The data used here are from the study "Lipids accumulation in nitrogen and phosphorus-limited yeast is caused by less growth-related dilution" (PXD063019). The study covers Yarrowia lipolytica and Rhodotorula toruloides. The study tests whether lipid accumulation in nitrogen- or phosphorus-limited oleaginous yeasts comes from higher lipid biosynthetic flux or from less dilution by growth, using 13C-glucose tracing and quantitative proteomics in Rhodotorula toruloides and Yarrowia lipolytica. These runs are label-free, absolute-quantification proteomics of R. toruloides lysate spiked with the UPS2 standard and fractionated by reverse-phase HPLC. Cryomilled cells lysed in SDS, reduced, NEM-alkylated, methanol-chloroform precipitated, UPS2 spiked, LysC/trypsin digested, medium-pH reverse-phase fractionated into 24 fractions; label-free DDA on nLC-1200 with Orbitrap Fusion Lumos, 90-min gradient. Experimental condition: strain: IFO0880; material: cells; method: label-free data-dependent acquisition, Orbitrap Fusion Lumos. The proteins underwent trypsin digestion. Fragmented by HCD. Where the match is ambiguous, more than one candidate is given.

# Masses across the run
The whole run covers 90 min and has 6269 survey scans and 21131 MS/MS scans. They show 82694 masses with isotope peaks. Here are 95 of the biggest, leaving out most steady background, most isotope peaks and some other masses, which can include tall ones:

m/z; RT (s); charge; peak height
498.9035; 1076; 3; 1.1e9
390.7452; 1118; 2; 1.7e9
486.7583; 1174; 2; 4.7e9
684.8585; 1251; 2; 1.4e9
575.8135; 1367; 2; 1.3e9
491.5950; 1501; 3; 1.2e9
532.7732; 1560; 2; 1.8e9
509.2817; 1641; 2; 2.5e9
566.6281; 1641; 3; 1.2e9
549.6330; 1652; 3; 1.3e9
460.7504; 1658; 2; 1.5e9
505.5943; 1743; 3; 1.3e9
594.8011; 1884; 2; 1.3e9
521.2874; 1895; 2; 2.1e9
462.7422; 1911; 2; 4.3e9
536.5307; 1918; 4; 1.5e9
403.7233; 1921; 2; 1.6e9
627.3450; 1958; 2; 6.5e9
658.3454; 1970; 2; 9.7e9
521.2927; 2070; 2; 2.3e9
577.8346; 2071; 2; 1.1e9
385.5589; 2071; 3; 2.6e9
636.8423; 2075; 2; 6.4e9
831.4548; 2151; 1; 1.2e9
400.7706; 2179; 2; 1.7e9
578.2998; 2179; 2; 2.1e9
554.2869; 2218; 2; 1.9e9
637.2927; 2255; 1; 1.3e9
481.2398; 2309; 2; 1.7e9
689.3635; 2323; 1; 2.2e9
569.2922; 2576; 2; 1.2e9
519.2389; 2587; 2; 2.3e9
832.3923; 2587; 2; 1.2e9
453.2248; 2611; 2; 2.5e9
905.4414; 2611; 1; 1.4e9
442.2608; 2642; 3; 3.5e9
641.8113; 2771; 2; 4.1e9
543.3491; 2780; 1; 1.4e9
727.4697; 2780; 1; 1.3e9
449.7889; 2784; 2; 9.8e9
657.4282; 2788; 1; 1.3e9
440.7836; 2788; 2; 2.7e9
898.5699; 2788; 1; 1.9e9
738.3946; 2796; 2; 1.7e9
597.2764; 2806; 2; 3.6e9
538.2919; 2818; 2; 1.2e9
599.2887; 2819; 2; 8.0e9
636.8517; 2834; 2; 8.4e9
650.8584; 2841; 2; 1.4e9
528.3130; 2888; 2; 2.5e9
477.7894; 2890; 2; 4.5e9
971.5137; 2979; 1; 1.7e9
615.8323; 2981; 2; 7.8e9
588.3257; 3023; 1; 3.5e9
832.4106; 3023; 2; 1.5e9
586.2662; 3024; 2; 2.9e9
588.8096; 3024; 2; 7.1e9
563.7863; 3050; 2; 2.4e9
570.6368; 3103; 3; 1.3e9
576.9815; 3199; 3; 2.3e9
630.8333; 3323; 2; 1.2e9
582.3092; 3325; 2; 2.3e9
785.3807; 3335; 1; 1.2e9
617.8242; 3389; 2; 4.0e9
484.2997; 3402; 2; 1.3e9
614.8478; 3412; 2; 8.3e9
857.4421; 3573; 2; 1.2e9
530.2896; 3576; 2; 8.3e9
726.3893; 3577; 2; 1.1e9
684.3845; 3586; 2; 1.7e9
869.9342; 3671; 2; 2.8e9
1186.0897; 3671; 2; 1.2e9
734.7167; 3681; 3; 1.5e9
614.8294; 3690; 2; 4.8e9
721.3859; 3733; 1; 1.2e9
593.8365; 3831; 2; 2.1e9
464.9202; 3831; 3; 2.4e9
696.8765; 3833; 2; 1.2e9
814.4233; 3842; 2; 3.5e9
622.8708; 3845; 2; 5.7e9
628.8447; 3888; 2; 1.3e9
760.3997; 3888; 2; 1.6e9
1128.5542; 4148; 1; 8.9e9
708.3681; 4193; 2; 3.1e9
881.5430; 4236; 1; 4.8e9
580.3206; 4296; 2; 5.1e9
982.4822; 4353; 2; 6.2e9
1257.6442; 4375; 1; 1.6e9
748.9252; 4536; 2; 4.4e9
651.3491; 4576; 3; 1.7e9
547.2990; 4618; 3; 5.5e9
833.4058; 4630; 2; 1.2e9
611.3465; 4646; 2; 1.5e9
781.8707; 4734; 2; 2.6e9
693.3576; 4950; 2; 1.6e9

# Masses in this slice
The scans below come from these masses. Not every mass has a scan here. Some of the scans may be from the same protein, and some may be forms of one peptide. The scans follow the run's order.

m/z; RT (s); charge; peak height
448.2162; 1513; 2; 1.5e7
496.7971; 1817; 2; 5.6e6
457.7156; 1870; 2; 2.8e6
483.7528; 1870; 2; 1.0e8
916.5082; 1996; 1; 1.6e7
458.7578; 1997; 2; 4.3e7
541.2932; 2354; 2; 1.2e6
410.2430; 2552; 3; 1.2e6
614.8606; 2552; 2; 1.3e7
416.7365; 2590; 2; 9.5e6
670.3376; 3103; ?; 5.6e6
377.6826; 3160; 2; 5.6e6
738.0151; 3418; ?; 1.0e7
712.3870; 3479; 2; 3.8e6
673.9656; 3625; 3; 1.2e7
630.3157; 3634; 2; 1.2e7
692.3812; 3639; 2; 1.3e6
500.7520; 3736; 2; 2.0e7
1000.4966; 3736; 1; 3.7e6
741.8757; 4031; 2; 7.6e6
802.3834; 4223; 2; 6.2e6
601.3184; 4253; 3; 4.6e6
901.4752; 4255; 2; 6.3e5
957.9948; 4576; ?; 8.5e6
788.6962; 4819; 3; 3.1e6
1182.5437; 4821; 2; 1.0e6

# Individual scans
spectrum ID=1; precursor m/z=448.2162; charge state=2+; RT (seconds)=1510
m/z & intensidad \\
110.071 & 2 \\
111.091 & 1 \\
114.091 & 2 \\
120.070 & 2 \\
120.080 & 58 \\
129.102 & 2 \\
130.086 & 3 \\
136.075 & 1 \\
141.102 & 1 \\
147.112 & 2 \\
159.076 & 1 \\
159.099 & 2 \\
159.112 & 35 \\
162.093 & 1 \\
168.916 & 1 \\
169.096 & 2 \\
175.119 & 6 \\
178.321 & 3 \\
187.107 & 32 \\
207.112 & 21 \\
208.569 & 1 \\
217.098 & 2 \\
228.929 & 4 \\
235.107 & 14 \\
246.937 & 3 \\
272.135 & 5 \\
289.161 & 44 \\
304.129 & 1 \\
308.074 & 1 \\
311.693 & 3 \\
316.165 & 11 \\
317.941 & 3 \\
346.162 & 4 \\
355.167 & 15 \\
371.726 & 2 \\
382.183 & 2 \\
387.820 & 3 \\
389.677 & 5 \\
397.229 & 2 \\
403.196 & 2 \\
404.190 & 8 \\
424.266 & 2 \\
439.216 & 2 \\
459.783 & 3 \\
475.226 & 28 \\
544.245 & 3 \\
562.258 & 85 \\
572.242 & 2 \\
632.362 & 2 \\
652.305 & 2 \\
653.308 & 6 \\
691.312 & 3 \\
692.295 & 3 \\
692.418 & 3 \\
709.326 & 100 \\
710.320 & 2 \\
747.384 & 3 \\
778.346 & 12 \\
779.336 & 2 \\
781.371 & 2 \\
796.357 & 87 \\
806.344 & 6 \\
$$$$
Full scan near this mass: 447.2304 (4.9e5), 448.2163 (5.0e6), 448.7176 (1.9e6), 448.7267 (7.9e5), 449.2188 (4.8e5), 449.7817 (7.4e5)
Ions assigned: {"120.080": "imm. F", "159.076": "internal SA", "159.112": "a2", "169.096": "b2-H2O", "175.119": "y1", "187.107": "b2", "207.112": "internal SF-CO", "217.098": "internal SF-H2O", "235.107": "internal SF", "272.135": "y2-NH3", "289.161": "y2", "316.165": "b3-H2O", "346.162": "y6-H2O 2+", "355.167": "y6 2+", "389.677": "y7-H2O 2+", "403.196": "b4-H2O", "404.190": "y3", "439.216": "precursor-H2O 2+", "475.226": "y4", "544.245": "y5-H2O", "562.258": "y5", "691.312": "y6-H2O", "692.295": "y6-NH3", "709.326": "y6", "778.346": "y7-H2O", "779.336": "y7-NH3", "796.357": "y7"}
Suggested sequence: VSFSADNR
Probability: 99%

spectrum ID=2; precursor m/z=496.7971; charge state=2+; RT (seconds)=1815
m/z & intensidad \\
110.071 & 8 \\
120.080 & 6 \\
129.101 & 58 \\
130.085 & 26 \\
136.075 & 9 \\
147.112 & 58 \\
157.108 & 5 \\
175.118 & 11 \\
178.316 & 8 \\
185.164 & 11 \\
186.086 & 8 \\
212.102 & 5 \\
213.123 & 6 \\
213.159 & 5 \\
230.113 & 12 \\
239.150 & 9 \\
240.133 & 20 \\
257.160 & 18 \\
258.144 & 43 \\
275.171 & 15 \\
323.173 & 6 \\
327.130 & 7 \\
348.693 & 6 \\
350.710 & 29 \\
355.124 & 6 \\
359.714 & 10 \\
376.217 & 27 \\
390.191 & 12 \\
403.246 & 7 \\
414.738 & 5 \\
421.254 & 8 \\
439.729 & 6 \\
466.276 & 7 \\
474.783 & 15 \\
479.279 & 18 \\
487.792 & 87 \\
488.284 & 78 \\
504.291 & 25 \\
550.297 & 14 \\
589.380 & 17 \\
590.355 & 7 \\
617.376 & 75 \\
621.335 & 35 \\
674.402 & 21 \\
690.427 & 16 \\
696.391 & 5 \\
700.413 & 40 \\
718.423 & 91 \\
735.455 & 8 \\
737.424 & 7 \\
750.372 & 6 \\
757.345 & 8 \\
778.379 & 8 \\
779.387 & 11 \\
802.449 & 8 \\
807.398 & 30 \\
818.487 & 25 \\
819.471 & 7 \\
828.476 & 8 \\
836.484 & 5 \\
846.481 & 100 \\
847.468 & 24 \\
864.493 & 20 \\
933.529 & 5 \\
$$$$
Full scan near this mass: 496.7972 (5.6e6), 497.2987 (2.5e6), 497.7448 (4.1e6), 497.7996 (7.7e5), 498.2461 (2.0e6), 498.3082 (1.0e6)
Ions assigned: {"120.080": "imm. F", "129.101": "y1-H2O", "130.085": "y1-NH3", "147.112": "y1", "212.102": "internal TQ-H2O", "230.113": "internal TQ", "239.150": "b2-NH3", "257.160": "y2-H2O", "258.144": "y2-NH3", "275.171": "y2", "350.710": "b6-H2O 2+", "359.714": "b6 2+", "376.217": "y3", "403.246": "b3", "414.738": "b7-H2O 2+", "487.792": "precursor-H2O 2+", "488.284": "precursor-NH3 2+", "504.291": "b4", "589.380": "a5", "590.355": "y5", "617.376": "b5", "690.427": "a6", "700.413": "b6-H2O", "718.423": "b6", "737.424": "y6", "818.487": "y7-H2O", "819.471": "y7-NH3", "828.476": "b7-H2O", "836.484": "y7", "846.481": "b7"}
Suggested sequence: RVFTLTQK
Probability: 99%

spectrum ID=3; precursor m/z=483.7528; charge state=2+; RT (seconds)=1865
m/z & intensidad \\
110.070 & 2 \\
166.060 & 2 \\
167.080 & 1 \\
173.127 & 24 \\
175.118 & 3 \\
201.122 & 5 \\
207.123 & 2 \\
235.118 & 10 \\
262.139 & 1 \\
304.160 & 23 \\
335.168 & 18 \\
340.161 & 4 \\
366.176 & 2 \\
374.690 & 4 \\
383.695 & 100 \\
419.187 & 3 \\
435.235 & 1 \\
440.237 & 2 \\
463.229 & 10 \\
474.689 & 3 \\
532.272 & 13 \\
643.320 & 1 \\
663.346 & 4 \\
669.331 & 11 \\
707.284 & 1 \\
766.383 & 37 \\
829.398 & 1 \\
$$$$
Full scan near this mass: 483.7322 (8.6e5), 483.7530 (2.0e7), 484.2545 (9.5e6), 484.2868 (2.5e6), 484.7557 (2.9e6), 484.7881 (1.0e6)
Ions assigned: {"110.070": "imm. H", "173.127": "a2", "175.118": "y1", "201.122": "b2", "207.123": "internal PH-CO", "235.118": "internal PH", "304.160": "y2", "335.168": "y5 2+", "366.176": "internal HID", "374.690": "y6-H2O 2+", "383.695": "y6 2+", "419.187": "y3", "435.235": "b4", "440.237": "y7 2+", "463.229": "internal PHID", "532.272": "y4", "663.346": "b6", "669.331": "y5", "766.383": "y6"}
Suggested sequence: SLPHIDER
Probability: 70%
Lower-ranked matches: another sequence or form (30%)

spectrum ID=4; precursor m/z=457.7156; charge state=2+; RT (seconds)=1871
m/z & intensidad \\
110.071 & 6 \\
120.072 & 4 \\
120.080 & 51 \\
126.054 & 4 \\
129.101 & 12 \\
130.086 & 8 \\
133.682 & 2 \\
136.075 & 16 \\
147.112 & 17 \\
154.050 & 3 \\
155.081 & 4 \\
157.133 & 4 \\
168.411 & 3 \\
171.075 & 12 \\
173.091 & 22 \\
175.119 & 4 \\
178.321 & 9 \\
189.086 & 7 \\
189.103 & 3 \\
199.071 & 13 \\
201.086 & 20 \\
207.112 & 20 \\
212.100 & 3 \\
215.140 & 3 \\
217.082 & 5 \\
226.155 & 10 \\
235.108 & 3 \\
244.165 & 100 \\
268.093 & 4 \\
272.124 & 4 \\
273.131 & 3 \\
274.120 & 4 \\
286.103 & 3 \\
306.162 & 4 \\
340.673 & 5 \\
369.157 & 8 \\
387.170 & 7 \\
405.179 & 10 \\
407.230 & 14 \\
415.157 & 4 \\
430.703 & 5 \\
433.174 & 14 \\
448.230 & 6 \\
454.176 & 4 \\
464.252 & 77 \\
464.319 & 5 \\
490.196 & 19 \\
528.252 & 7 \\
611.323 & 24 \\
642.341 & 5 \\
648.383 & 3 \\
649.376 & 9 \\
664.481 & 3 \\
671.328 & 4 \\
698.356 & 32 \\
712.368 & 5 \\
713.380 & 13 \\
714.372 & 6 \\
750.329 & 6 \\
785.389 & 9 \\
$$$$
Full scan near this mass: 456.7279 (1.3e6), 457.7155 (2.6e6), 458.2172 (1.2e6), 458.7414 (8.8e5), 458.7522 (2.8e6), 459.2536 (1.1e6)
Ions assigned: {"120.080": "imm. F", "129.101": "y1-H2O", "130.086": "y1-NH3", "136.075": "imm. Y", "147.112": "y1", "189.086": "a2", "199.071": "b2-H2O", "207.112": "internal SF-CO", "217.082": "b2", "226.155": "y2-H2O", "235.108": "internal SF", "244.165": "y2", "286.103": "b3-H2O", "306.162": "y5 2+", "340.673": "y6-H2O 2+", "407.230": "y3", "433.174": "b4-H2O", "464.252": "y4", "490.196": "b5-H2O", "611.323": "y5", "698.356": "y6", "785.389": "y7"}
Suggested sequence: ESSFGYPK
Probability: 99%

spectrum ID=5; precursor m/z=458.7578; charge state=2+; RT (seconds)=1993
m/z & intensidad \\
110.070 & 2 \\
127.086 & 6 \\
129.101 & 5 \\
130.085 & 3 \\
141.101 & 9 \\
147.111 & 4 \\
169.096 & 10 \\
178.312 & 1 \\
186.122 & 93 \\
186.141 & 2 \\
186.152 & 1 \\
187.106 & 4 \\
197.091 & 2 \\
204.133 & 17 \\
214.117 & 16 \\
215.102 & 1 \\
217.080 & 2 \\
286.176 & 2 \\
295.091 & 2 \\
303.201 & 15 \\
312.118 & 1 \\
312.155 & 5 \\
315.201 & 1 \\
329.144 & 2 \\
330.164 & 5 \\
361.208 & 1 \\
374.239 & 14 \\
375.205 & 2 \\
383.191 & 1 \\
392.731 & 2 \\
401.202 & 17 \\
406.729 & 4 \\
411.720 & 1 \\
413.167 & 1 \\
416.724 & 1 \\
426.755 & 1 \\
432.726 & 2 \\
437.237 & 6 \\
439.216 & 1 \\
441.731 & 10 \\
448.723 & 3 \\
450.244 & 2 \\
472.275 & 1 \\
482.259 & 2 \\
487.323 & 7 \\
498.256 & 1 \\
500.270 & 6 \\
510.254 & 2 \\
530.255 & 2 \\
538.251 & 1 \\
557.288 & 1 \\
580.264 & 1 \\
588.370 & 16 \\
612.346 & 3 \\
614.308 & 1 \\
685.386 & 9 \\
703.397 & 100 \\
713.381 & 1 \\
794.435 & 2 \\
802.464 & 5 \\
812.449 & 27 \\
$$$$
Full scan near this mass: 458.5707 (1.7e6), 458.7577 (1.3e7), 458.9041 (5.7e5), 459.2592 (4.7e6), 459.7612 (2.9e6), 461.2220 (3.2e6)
Ions assigned: {"129.101": "y1-H2O", "130.085": "y1-NH3", "147.111": "y1", "186.122": "a2", "187.106": "y2-NH3", "197.091": "b2-NH3", "204.133": "y2", "214.117": "b2", "215.102": "internal VD", "217.080": "internal DT", "286.176": "y3-NH3", "303.201": "y3", "312.118": "b3-NH3", "312.155": "internal DTL-H2O", "329.144": "b3", "330.164": "internal DTL", "374.239": "y4", "392.731": "y8-H2O 2+", "401.202": "internal DTLA", "413.167": "b4-NH3", "450.244": "precursor-NH3 2+", "487.323": "y5", "588.370": "y6", "614.308": "b6", "685.386": "y7-H2O", "703.397": "y7", "713.381": "b7", "802.464": "y8"}
Suggested sequence: NVDTLAVGK
Probability: 99%

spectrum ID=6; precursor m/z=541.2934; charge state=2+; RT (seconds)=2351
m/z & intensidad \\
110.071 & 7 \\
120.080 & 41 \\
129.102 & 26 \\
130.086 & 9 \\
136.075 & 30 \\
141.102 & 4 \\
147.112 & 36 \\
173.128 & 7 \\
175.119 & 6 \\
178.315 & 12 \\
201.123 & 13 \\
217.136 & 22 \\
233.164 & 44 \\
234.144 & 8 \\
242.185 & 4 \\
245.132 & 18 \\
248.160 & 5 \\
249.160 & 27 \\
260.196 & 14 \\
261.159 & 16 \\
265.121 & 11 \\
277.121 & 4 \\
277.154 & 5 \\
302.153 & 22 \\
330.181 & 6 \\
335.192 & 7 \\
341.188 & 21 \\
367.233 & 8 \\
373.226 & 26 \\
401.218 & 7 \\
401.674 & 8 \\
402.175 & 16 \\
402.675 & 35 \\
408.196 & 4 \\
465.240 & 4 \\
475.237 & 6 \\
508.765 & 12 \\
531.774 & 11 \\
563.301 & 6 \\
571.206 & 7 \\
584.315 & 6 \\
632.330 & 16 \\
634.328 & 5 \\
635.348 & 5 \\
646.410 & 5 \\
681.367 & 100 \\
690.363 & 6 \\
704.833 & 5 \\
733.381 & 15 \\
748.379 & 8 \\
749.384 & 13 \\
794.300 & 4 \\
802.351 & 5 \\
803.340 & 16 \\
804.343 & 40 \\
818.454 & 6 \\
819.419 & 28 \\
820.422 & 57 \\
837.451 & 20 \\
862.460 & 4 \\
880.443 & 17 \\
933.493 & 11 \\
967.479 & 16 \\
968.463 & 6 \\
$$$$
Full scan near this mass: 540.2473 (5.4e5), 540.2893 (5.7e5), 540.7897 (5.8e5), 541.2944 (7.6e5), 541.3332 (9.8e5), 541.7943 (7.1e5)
Ions assigned: {"175.119": "y1", "217.136": "a2", "245.132": "b2", "302.153": "b3", "341.188": "y6 2+", "367.233": "internal IGVP", "373.226": "a4", "401.218": "b4", "584.315": "y5", "681.367": "y6", "820.422": "y8-NH3", "837.451": "y8"}
Suggested sequence: MIGVPPSQPR
Probability: 95%

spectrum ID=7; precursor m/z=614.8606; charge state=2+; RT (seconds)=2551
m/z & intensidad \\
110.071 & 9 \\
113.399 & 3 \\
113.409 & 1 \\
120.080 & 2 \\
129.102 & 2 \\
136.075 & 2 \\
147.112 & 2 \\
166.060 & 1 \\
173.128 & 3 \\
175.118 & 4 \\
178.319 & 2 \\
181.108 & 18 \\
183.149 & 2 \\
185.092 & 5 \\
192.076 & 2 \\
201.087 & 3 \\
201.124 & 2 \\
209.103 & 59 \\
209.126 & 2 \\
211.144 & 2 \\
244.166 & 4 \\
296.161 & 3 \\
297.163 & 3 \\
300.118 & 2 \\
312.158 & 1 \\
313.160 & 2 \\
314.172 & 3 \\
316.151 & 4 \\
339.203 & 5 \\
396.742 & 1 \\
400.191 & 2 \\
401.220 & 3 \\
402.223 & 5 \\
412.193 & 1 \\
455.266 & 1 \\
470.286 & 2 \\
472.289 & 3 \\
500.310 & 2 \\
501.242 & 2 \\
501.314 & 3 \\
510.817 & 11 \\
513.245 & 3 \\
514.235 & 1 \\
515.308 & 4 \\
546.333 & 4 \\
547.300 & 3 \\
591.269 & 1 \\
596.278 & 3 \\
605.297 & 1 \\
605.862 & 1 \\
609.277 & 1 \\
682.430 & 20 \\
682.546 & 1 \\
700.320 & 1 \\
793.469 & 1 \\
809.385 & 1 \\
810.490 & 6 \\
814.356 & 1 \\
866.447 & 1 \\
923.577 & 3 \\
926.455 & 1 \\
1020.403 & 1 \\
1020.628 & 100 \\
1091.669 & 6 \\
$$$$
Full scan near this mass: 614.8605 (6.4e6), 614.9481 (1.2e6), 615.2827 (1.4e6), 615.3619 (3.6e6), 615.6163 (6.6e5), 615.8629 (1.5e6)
Ions assigned: {"110.071": "imm. H", "173.128": "internal TV-CO", "175.118": "y1", "181.108": "a2", "183.149": "internal PL-CO", "201.124": "internal TV", "209.103": "b2", "211.144": "internal PL", "314.172": "b6-NH3 2+", "339.203": "internal PLQ", "396.742": "y7-H2O 2+", "455.266": "y4-NH3", "472.289": "y4", "510.817": "y9 2+", "546.333": "y10 2+", "547.300": "b5", "605.862": "precursor-H2O 2+", "682.430": "y6", "793.469": "y7-NH3", "810.490": "y7", "923.577": "y8", "1020.628": "y9", "1091.669": "y10"}
Suggested sequence: HAPLQPLPTVR
Probability: 99%

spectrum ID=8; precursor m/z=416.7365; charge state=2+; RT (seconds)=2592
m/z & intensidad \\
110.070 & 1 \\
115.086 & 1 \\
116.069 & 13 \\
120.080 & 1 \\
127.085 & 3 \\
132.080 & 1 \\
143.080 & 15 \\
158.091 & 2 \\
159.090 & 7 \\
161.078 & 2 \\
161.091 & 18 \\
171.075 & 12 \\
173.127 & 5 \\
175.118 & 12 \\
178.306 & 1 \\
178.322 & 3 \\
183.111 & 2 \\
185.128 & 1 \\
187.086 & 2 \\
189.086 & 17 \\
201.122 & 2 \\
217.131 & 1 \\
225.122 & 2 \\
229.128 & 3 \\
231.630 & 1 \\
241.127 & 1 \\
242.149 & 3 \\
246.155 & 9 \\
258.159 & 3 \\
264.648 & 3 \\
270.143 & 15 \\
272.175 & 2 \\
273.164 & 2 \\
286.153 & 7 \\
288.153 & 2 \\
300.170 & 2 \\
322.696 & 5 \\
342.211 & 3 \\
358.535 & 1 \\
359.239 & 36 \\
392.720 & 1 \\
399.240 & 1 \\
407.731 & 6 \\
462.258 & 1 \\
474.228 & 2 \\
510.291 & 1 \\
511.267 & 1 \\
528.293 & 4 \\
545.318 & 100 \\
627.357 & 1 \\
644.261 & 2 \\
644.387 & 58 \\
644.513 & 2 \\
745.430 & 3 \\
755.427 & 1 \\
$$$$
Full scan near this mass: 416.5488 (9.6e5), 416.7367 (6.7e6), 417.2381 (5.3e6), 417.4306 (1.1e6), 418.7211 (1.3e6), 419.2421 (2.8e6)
Ions assigned: {"158.091": "y1-NH3", "159.090": "imm. W", "161.091": "a2", "171.075": "b2-H2O", "173.127": "internal TV-CO", "175.118": "y1", "183.111": "internal TV-H2O", "185.128": "internal LA", "189.086": "b2", "201.122": "internal TV", "229.128": "y2-NH3", "246.155": "y2", "258.159": "internal VW-CO", "264.648": "y4-NH3 2+", "270.143": "b3-H2O", "272.175": "internal WL-CO", "273.164": "y4 2+", "286.153": "internal VW", "288.153": "b3", "300.170": "internal WL", "322.696": "y5 2+", "342.211": "y3-NH3", "359.239": "y3", "399.240": "internal VWL", "407.731": "precursor-H2O 2+", "474.228": "b4", "528.293": "y4-NH3", "545.318": "y4", "627.357": "y5-NH3", "644.387": "y5", "745.430": "y6"}
Suggested sequence: STVWLAR
Probability: 99%

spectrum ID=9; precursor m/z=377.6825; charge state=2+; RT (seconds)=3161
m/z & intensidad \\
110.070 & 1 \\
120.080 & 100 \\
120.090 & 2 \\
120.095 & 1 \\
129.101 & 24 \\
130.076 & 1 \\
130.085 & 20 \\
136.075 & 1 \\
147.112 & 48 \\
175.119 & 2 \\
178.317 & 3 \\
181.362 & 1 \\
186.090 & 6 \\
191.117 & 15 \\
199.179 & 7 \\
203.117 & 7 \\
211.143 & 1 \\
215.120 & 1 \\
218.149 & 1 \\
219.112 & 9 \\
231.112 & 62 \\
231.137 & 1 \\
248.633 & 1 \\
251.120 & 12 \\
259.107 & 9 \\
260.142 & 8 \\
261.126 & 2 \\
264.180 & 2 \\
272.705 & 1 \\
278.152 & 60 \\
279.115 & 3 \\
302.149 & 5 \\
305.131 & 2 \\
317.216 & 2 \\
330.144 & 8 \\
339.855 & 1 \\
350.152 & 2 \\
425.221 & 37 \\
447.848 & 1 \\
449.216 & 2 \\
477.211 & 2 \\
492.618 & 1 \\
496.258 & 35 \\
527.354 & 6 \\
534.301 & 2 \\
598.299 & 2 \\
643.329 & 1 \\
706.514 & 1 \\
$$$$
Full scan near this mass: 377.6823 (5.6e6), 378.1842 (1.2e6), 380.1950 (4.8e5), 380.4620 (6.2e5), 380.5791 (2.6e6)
Ions assigned: none made
Suggested sequence: no peptide assigned

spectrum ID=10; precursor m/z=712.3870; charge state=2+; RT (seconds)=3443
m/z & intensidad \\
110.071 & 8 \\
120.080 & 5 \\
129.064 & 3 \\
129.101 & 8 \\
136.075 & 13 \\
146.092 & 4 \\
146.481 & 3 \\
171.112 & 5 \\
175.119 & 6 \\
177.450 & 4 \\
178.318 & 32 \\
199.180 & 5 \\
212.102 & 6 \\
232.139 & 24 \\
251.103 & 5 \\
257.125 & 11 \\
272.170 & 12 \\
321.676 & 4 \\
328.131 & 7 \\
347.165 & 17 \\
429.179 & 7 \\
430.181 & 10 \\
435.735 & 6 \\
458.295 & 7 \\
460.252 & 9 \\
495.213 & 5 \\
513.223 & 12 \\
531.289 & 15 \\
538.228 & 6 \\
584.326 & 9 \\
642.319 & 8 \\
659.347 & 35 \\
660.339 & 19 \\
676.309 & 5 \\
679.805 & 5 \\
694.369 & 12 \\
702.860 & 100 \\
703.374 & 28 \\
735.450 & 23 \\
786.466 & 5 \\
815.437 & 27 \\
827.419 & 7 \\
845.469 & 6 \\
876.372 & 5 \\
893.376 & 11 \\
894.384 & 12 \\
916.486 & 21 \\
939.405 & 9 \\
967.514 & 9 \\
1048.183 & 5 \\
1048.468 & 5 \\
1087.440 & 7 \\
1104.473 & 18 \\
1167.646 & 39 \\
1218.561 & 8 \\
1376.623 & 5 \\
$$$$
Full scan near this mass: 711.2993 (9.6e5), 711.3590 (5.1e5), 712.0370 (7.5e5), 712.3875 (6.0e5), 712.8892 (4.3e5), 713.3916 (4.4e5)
Ions assigned: {"120.080": "imm. F", "175.119": "y1", "257.125": "b2", "272.170": "y2", "584.326": "y11 2+", "703.374": "precursor-H2O 2+", "735.450": "y7", "1167.646": "y11"}
Suggested sequence: QQPTSFPPGVIPR
Probability: 50%
Lower-ranked matches: another sequence or form (50%)

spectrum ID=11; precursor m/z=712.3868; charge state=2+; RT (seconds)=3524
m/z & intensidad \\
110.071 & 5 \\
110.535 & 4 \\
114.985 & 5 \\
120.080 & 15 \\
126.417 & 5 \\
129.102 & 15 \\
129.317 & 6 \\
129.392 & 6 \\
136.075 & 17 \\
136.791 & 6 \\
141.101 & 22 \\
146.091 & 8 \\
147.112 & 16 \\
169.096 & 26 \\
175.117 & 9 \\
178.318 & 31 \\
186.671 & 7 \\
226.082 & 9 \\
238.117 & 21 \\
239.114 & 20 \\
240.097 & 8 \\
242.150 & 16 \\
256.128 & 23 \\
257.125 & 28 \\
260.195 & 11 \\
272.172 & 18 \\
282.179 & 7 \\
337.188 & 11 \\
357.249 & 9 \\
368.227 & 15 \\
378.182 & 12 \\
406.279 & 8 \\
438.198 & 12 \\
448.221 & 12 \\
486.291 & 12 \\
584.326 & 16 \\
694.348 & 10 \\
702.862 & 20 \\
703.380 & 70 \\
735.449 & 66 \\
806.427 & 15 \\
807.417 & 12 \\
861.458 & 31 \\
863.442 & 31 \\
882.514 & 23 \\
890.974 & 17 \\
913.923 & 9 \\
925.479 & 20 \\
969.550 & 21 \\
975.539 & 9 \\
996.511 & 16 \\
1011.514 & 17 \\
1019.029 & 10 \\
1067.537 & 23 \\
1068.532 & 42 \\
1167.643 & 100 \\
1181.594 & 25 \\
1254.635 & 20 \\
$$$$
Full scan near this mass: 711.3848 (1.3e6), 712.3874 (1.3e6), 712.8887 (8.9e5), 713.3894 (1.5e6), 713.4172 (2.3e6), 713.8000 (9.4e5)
Ions assigned: {"120.080": "imm. F", "175.117": "y1", "239.114": "b2-H2O", "240.097": "b2-NH3", "257.125": "b2", "272.172": "y2", "368.227": "y7 2+", "438.198": "b4-NH3", "584.326": "y11 2+", "703.380": "precursor-H2O 2+", "735.449": "y7", "882.514": "y8", "969.550": "y9", "1167.643": "y11"}
Suggested sequence: QQPTSFPPGVIPR
Probability: 95%

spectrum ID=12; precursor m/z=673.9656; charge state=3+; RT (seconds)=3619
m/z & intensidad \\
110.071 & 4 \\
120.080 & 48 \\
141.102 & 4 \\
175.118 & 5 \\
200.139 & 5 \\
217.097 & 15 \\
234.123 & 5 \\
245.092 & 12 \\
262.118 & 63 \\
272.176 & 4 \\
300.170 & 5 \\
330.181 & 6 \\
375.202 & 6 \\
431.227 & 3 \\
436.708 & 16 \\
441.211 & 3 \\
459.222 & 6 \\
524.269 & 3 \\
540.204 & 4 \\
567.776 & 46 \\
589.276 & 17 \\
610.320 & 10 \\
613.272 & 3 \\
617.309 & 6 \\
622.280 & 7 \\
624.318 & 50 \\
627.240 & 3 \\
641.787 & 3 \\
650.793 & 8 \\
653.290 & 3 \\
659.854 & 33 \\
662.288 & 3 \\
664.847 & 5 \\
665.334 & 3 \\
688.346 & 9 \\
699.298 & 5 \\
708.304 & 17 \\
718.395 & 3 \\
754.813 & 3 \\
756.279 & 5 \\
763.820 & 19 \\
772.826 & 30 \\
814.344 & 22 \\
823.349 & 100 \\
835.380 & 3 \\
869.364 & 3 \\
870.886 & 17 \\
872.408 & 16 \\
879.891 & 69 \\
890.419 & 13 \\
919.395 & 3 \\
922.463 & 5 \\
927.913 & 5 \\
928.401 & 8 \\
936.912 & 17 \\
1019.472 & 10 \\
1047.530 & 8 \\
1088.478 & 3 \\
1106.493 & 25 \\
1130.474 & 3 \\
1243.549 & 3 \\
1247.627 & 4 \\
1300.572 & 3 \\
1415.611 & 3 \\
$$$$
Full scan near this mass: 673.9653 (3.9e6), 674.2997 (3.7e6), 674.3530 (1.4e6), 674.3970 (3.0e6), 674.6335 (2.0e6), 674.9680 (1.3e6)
Ions assigned: {"110.071": "imm. H", "120.080": "imm. F", "175.118": "y1", "234.123": "a2", "245.092": "b2-NH3", "262.118": "b2", "375.202": "b3", "436.708": "y6-H2O 2+", "459.222": "b4-NH3", "589.276": "y4", "613.272": "y9-H2O 2+", "622.280": "y9 2+", "641.787": "y10-H2O 2+", "650.793": "y10 2+", "688.346": "y5", "699.298": "y11-H2O 2+", "708.304": "y11 2+", "763.820": "y12-H2O 2+", "772.826": "y12 2+", "814.344": "y13-H2O 2+", "823.349": "y13 2+", "870.886": "y14-H2O 2+", "872.408": "y6-H2O", "879.891": "y14 2+", "890.419": "y6", "927.913": "y15-H2O 2+", "928.401": "y15-NH3 2+", "936.912": "y15 2+", "1088.478": "y8-H2O", "1106.493": "y8", "1130.474": "b10", "1243.549": "y9", "1300.572": "y10", "1415.611": "y11"}
Suggested sequence: FNITEDGHSEW[+15.9949]VSC[+125.0477]VR
Probability: 90%

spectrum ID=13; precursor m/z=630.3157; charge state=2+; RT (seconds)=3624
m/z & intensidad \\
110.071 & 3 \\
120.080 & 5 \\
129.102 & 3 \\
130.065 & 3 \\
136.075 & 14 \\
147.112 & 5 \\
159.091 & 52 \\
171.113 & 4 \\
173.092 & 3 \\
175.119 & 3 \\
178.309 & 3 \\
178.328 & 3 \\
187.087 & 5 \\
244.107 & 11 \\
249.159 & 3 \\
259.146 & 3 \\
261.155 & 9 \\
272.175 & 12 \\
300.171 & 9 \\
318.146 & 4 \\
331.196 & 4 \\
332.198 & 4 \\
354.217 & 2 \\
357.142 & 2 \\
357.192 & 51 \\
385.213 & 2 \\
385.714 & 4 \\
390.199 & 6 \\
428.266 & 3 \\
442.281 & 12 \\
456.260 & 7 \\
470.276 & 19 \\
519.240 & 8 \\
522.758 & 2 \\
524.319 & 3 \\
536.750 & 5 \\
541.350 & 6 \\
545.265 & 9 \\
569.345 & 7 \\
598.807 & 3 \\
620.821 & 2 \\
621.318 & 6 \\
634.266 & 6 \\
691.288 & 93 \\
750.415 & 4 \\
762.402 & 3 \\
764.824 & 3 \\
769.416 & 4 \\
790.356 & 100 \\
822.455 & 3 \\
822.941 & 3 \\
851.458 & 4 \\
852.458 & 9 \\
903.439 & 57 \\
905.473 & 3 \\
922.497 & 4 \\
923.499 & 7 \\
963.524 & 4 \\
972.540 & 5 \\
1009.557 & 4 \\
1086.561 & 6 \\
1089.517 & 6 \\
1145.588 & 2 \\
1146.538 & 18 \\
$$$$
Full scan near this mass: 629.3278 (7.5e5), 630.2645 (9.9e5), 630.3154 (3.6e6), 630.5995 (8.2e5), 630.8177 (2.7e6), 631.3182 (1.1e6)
Ions assigned: {"129.102": "y1-H2O", "147.112": "y1", "159.091": "imm. W", "171.113": "b2", "244.107": "internal GW", "261.155": "y3", "272.175": "internal WL-CO", "300.171": "internal WL", "357.192": "b3", "390.199": "y4", "442.281": "a4", "456.260": "internal GWLV", "470.276": "b4", "519.240": "y5", "536.750": "y10-NH3 2+", "541.350": "a5", "545.265": "y10 2+", "569.345": "b5", "634.266": "y6", "691.288": "y7", "790.356": "y8", "903.439": "y9", "1089.517": "y10", "1146.538": "y11"}
Suggested sequence: LGWLVGDEEGGK
Probability: 99%

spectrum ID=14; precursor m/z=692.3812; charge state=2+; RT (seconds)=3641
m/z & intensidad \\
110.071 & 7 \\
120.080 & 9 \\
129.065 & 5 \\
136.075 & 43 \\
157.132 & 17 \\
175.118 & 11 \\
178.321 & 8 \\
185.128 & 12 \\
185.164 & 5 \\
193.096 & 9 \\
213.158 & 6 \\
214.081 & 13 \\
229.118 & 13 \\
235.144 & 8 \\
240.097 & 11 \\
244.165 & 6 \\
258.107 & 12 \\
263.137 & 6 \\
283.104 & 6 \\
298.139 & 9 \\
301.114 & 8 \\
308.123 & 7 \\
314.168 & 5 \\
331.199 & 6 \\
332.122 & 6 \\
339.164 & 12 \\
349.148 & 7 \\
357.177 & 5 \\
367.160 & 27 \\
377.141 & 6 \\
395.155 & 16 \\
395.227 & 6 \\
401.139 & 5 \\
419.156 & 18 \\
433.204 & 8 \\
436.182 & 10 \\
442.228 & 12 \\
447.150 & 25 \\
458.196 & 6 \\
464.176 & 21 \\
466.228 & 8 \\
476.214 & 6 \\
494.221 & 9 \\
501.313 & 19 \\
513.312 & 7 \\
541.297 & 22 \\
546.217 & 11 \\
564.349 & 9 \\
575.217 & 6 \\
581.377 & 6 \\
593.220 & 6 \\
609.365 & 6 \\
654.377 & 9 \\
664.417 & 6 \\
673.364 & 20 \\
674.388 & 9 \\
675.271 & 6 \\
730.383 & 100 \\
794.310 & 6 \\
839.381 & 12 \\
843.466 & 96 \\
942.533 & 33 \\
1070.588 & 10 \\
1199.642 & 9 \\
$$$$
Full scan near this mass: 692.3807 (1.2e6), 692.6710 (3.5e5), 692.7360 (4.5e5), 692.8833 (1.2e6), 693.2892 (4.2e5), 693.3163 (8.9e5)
Ions assigned: {"157.132": "a2", "175.118": "y1", "185.128": "b2", "185.164": "internal VL-CO", "213.158": "internal VL", "240.097": "internal EQ-H2O", "258.107": "internal EQ", "301.114": "internal GGDA", "314.168": "b3", "357.177": "y8-NH3 2+", "442.228": "b4", "501.313": "y5", "541.297": "b5", "654.377": "b6", "673.364": "y7", "730.383": "y8", "843.466": "y9", "942.533": "y10", "1070.588": "y11", "1199.642": "y12"}
Suggested sequence: ALEQVLGGDAALAR
Probability: 99%

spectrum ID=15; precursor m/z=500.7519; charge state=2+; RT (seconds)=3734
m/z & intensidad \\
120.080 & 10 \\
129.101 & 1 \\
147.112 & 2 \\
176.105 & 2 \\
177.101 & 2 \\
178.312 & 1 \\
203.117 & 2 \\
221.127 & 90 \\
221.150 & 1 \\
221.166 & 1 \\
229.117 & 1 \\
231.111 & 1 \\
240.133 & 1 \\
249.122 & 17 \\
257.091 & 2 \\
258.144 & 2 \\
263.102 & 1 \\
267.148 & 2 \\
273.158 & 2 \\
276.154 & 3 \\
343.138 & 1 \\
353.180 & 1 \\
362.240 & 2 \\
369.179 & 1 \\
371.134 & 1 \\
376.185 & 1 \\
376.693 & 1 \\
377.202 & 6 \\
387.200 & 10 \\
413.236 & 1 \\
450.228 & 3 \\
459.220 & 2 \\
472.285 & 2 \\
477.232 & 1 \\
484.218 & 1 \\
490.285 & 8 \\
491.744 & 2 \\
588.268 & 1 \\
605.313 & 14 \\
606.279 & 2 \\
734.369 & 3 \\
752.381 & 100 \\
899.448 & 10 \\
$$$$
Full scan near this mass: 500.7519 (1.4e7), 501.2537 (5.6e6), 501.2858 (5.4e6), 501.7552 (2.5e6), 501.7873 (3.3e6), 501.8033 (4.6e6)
Ions assigned: {"120.080": "imm. F", "129.101": "y1-H2O", "147.112": "y1", "221.127": "a2", "229.117": "internal DL", "231.111": "b2-H2O", "249.122": "b2", "258.144": "y2-H2O", "263.102": "internal FD", "276.154": "y2", "376.185": "internal FDL", "376.693": "y6 2+", "377.202": "y3", "450.228": "y7 2+", "477.232": "internal FDLT", "490.285": "y4", "491.744": "precursor-H2O 2+", "605.313": "y5", "734.369": "y6-H2O", "752.381": "y6", "899.448": "y7"}
Suggested sequence: TFFDLTEK
Probability: 99%

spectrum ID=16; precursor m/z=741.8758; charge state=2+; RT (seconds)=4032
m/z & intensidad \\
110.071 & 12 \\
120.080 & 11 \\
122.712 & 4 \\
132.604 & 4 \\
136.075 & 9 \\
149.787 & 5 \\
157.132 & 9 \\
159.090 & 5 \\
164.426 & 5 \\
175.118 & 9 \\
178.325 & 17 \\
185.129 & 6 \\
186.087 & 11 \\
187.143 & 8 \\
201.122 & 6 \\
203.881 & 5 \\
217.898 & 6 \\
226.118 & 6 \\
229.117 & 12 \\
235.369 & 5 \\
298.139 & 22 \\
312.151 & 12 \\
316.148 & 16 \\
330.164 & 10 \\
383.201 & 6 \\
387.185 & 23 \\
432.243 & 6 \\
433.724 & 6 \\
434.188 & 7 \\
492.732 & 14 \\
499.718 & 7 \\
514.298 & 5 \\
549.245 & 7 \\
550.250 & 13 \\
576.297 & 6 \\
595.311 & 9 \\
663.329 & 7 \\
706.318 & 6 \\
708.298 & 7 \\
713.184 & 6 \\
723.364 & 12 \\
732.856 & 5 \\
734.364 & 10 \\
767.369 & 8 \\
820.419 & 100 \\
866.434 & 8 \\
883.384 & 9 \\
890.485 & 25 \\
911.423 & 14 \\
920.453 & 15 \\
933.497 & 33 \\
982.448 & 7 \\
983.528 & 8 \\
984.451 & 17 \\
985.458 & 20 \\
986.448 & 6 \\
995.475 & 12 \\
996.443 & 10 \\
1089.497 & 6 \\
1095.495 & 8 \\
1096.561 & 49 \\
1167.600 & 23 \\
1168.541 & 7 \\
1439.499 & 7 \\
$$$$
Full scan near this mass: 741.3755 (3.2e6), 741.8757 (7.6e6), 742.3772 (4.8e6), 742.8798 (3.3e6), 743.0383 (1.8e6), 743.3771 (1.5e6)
Ions assigned: {"136.075": "imm. Y", "157.132": "internal LA-CO", "185.129": "internal LA", "201.122": "internal SL", "226.118": "internal PQ", "229.117": "internal LD", "298.139": "b3-H2O", "316.148": "b3", "387.185": "b4", "432.243": "y4", "550.250": "b5", "595.311": "y5", "663.329": "b6", "723.364": "y6", "820.419": "y7", "933.497": "y8", "1096.561": "y9", "1167.600": "y10"}
Suggested sequence: DSLAYLPQYGLDK
Probability: 99%

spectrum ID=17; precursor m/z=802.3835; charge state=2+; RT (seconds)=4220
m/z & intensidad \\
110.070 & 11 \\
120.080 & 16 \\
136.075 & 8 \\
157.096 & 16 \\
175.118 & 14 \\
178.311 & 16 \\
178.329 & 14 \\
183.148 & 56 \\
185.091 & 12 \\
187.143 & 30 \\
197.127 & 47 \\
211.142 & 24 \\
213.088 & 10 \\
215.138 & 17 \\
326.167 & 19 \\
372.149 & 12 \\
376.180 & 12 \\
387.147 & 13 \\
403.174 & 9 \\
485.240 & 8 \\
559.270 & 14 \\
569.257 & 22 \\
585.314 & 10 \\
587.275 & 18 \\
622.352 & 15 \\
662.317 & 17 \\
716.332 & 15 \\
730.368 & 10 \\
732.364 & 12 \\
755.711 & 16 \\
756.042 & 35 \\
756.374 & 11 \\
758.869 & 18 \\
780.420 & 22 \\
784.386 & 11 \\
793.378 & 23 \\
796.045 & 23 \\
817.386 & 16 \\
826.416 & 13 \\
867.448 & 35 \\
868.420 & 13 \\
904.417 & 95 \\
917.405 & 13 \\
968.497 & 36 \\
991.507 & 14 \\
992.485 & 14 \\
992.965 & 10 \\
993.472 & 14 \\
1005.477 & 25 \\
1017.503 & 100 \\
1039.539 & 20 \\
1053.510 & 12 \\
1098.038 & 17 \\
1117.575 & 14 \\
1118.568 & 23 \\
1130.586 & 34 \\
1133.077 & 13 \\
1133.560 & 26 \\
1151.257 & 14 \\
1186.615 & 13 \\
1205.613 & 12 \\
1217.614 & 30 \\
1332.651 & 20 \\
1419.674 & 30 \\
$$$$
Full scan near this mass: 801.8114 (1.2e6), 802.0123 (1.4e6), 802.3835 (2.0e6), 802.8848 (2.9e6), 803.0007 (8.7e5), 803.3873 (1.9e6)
Ions assigned: {"157.096": "a2", "175.118": "y1", "185.091": "b2", "387.147": "b4", "403.174": "y2", "559.270": "a6", "569.257": "b6-H2O", "587.275": "b6", "716.332": "y5", "758.869": "y13 2+", "793.378": "precursor-H2O 2+", "817.386": "y6", "904.417": "y7", "1017.503": "y8", "1130.586": "y9", "1217.614": "y10", "1332.651": "y11", "1419.674": "y12"}
Suggested sequence: SPSDSLLSTELAC[+125.0477]R
Probability: 99%

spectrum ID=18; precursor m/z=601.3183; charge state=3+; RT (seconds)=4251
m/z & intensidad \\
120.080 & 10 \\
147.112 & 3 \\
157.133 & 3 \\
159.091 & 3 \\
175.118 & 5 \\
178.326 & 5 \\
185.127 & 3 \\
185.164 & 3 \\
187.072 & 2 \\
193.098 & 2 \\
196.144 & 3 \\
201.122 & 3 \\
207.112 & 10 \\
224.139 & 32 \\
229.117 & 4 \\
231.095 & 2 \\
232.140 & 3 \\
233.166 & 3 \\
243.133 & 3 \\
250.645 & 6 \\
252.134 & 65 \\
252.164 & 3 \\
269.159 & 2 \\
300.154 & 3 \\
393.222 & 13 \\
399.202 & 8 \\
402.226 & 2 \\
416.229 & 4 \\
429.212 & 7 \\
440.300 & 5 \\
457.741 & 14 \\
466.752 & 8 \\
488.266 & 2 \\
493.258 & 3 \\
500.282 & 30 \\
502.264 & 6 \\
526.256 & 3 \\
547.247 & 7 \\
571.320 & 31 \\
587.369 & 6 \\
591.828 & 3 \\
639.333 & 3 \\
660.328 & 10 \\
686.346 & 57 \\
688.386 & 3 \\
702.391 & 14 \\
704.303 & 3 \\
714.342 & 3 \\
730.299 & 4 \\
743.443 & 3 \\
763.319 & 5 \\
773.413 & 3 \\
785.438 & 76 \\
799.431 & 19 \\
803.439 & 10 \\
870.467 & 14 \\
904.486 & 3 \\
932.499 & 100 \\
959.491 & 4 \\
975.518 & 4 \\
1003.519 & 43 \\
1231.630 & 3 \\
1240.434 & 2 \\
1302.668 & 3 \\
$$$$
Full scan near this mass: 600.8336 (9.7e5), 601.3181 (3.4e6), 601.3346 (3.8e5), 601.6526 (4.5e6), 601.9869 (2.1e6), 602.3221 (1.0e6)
Ions assigned: {"120.080": "imm. F", "157.133": "internal AL-CO", "175.118": "y1", "185.127": "internal AL", "187.072": "internal DA", "201.122": "internal LD-CO", "229.117": "internal LD", "231.095": "internal TE", "250.645": "y4 2+", "300.154": "internal ALD", "393.222": "b7-H2O 2+", "402.226": "b7 2+", "440.300": "b4", "457.741": "b8-H2O 2+", "493.258": "b9-H2O 2+", "500.282": "y4", "502.264": "b9 2+", "571.320": "y5", "587.369": "b5", "686.346": "y6", "702.391": "b6", "799.431": "y7", "803.439": "b7", "870.467": "y8", "1003.519": "b9", "1231.630": "b11", "1302.668": "b12"}
Suggested sequence: RLGLFDTEALDAPVER
Probability: 99%

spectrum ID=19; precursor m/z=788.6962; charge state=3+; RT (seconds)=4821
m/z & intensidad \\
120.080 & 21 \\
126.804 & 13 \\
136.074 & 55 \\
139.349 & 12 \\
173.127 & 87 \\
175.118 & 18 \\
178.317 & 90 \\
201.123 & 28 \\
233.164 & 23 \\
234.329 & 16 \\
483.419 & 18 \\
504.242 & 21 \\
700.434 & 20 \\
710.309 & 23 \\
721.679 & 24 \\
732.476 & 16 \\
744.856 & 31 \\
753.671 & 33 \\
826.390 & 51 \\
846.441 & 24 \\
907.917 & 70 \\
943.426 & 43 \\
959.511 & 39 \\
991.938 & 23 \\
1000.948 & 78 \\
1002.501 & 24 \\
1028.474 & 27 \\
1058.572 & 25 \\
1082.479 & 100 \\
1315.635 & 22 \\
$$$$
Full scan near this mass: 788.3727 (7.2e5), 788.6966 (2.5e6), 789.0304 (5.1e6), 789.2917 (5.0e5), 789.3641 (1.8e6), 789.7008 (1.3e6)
Ions assigned: {"136.074": "imm. Y", "173.127": "a2", "175.118": "y1", "201.123": "b2", "744.856": "y12 2+", "826.390": "y13 2+", "907.917": "y14 2+", "991.938": "y16-H2O 2+", "1000.948": "y16 2+", "1002.501": "y8", "1082.479": "y17 2+"}
Suggested sequence: SLYDAYYDELESYALHQQR
Probability: 90%

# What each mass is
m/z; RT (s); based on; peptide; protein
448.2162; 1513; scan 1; VSFSADNR; Putative CPC2 protein (A0A2T0A1B8)
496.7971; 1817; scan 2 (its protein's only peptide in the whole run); RVFTLTQK; RHTO0S12e02982g1_1 (A0A061BH55) (rests on one peptide)
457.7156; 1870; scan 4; ESSFGYPK; Putative CPC2 protein (A0A2T0A1B8)
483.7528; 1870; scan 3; SLPHIDER (uncertain); -
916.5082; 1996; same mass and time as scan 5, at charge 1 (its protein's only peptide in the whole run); NVDTLAVGK; Major facilitator superfamily (MFS) profile domain-containing protein (A0A2T0AHF9) (rests on one peptide)
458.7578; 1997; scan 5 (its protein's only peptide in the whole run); NVDTLAVGK; Major facilitator superfamily (MFS) profile domain-containing protein (A0A2T0AHF9) (rests on one peptide)
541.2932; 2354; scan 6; MIGVPPSQPR; non-specific serine/threonine protein kinase (A0A061B5H8)
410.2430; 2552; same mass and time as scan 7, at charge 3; HAPLQPLPTVR; BY PROTMAP: gi|472585934|gb|EMS23476.1| CigA protein [Rhodosporidium toruloides NP11] gi|647395668|emb|CDR37273.1| RHTO0S02e12838g1_1 [Rhodosporidium toruloides] (A0A0K3CDQ0)
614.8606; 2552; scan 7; HAPLQPLPTVR; BY PROTMAP: gi|472585934|gb|EMS23476.1| CigA protein [Rhodosporidium toruloides NP11] gi|647395668|emb|CDR37273.1| RHTO0S02e12838g1_1 [Rhodosporidium toruloides] (A0A0K3CDQ0)
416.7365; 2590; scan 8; STVWLAR; non-specific serine/threonine protein kinase (A0A061B5H8)
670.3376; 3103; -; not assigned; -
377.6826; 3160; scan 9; not assigned; -
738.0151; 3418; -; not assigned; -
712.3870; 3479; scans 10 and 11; QQPTSFPPGVIPR; Stress response protein NST1 (A0A0K3CNL1)
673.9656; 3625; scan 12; FNITEDGHSEW[+15.9949]VSC[+125.0477]VR; Putative CPC2 protein (A0A2T0A1B8)
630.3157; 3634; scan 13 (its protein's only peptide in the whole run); LGWLVGDEEGGK; Uncharacterized protein (A0A0K3CJQ8) (rests on one peptide)
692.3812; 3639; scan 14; ALEQVLGGDAALAR; Saccharopine dehydrogenase-domain containing protein (A0A2S9ZZ60)
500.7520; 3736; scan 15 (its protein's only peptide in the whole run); TFFDLTEK; BY PROTMAP: gi|472582406|gb|EMS20092.1| RNA recognition motif domain containing protein [Rhodosporidium toruloides NP11] gi|647402466|emb|CDR48722.1| RHTO0S19e03246g1_1 [Rhodosporidium toruloides] (A0A0K3CQ26) (rests on one peptide)
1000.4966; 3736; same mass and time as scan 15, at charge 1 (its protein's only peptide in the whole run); TFFDLTEK; BY PROTMAP: gi|472582406|gb|EMS20092.1| RNA recognition motif domain containing protein [Rhodosporidium toruloides NP11] gi|647402466|emb|CDR48722.1| RHTO0S19e03246g1_1 [Rhodosporidium toruloides] (A0A0K3CQ26) (rests on one peptide)
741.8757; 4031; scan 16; DSLAYLPQYGLDK; Saccharopine dehydrogenase-domain containing protein (A0A2S9ZZ60)
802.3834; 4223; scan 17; SPSDSLLSTELAC[+125.0477]R; BY PROTMAP: gi|472585934|gb|EMS23476.1| CigA protein [Rhodosporidium toruloides NP11] gi|647395668|emb|CDR37273.1| RHTO0S02e12838g1_1 [Rhodosporidium toruloides] (A0A0K3CDQ0)
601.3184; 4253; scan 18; RLGLFDTEALDAPVER; Saccharopine dehydrogenase-domain containing protein (A0A2S9ZZ60)
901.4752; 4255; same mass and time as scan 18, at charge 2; RLGLFDTEALDAPVER; Saccharopine dehydrogenase-domain containing protein (A0A2S9ZZ60)
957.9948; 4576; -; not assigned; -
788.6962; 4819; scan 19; SLYDAYYDELESYALHQQR; Stress response protein NST1 (A0A0K3CNL1)
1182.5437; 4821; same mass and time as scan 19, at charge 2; SLYDAYYDELESYALHQQR; Stress response protein NST1 (A0A0K3CNL1)

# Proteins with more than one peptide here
- Scans 1, 4 and 12: 3 peptides of Putative CPC2 protein (AAT19DRAFT_9909, A0A2T0A1B8). These scans cover residues 49-56, 111-118 and 140-155 of its 313 residues.
- Scans 6 and 8: 2 peptides of non-specific serine/threonine protein kinase (RHTO0S_10e04412g, A0A061B5H8). These scans cover residues 109-115 and 262-271 of its 719 residues.
- Scans 7 and 17: 2 peptides of BY PROTMAP: gi|472585934|gb|EMS23476.1| CigA protein [Rhodosporidium toruloides NP11] gi|647395668|emb|CDR37273.1| RHTO0S02e12838g1_1 [Rhodosporidium toruloides] (FGENESH: predicted gene_5.133, A0A0K3CDQ0). These scans cover residues 535-559 of its 675 residues.
- Scans 11 and 19: 2 peptides of Stress response protein NST1 (FGENESH: predicted gene_13.259, A0A0K3CNL1). These scans cover residues 517-535 and 1114-1126 of its 1458 residues. Scan 10 may belong here too.
- Scans 14, 16 and 18: 3 peptides of Saccharopine dehydrogenase-domain containing protein (AAT19DRAFT_10577, A0A2S9ZZ60). These scans cover residues 767-779, 803-818 and 841-854 of its 1012 residues.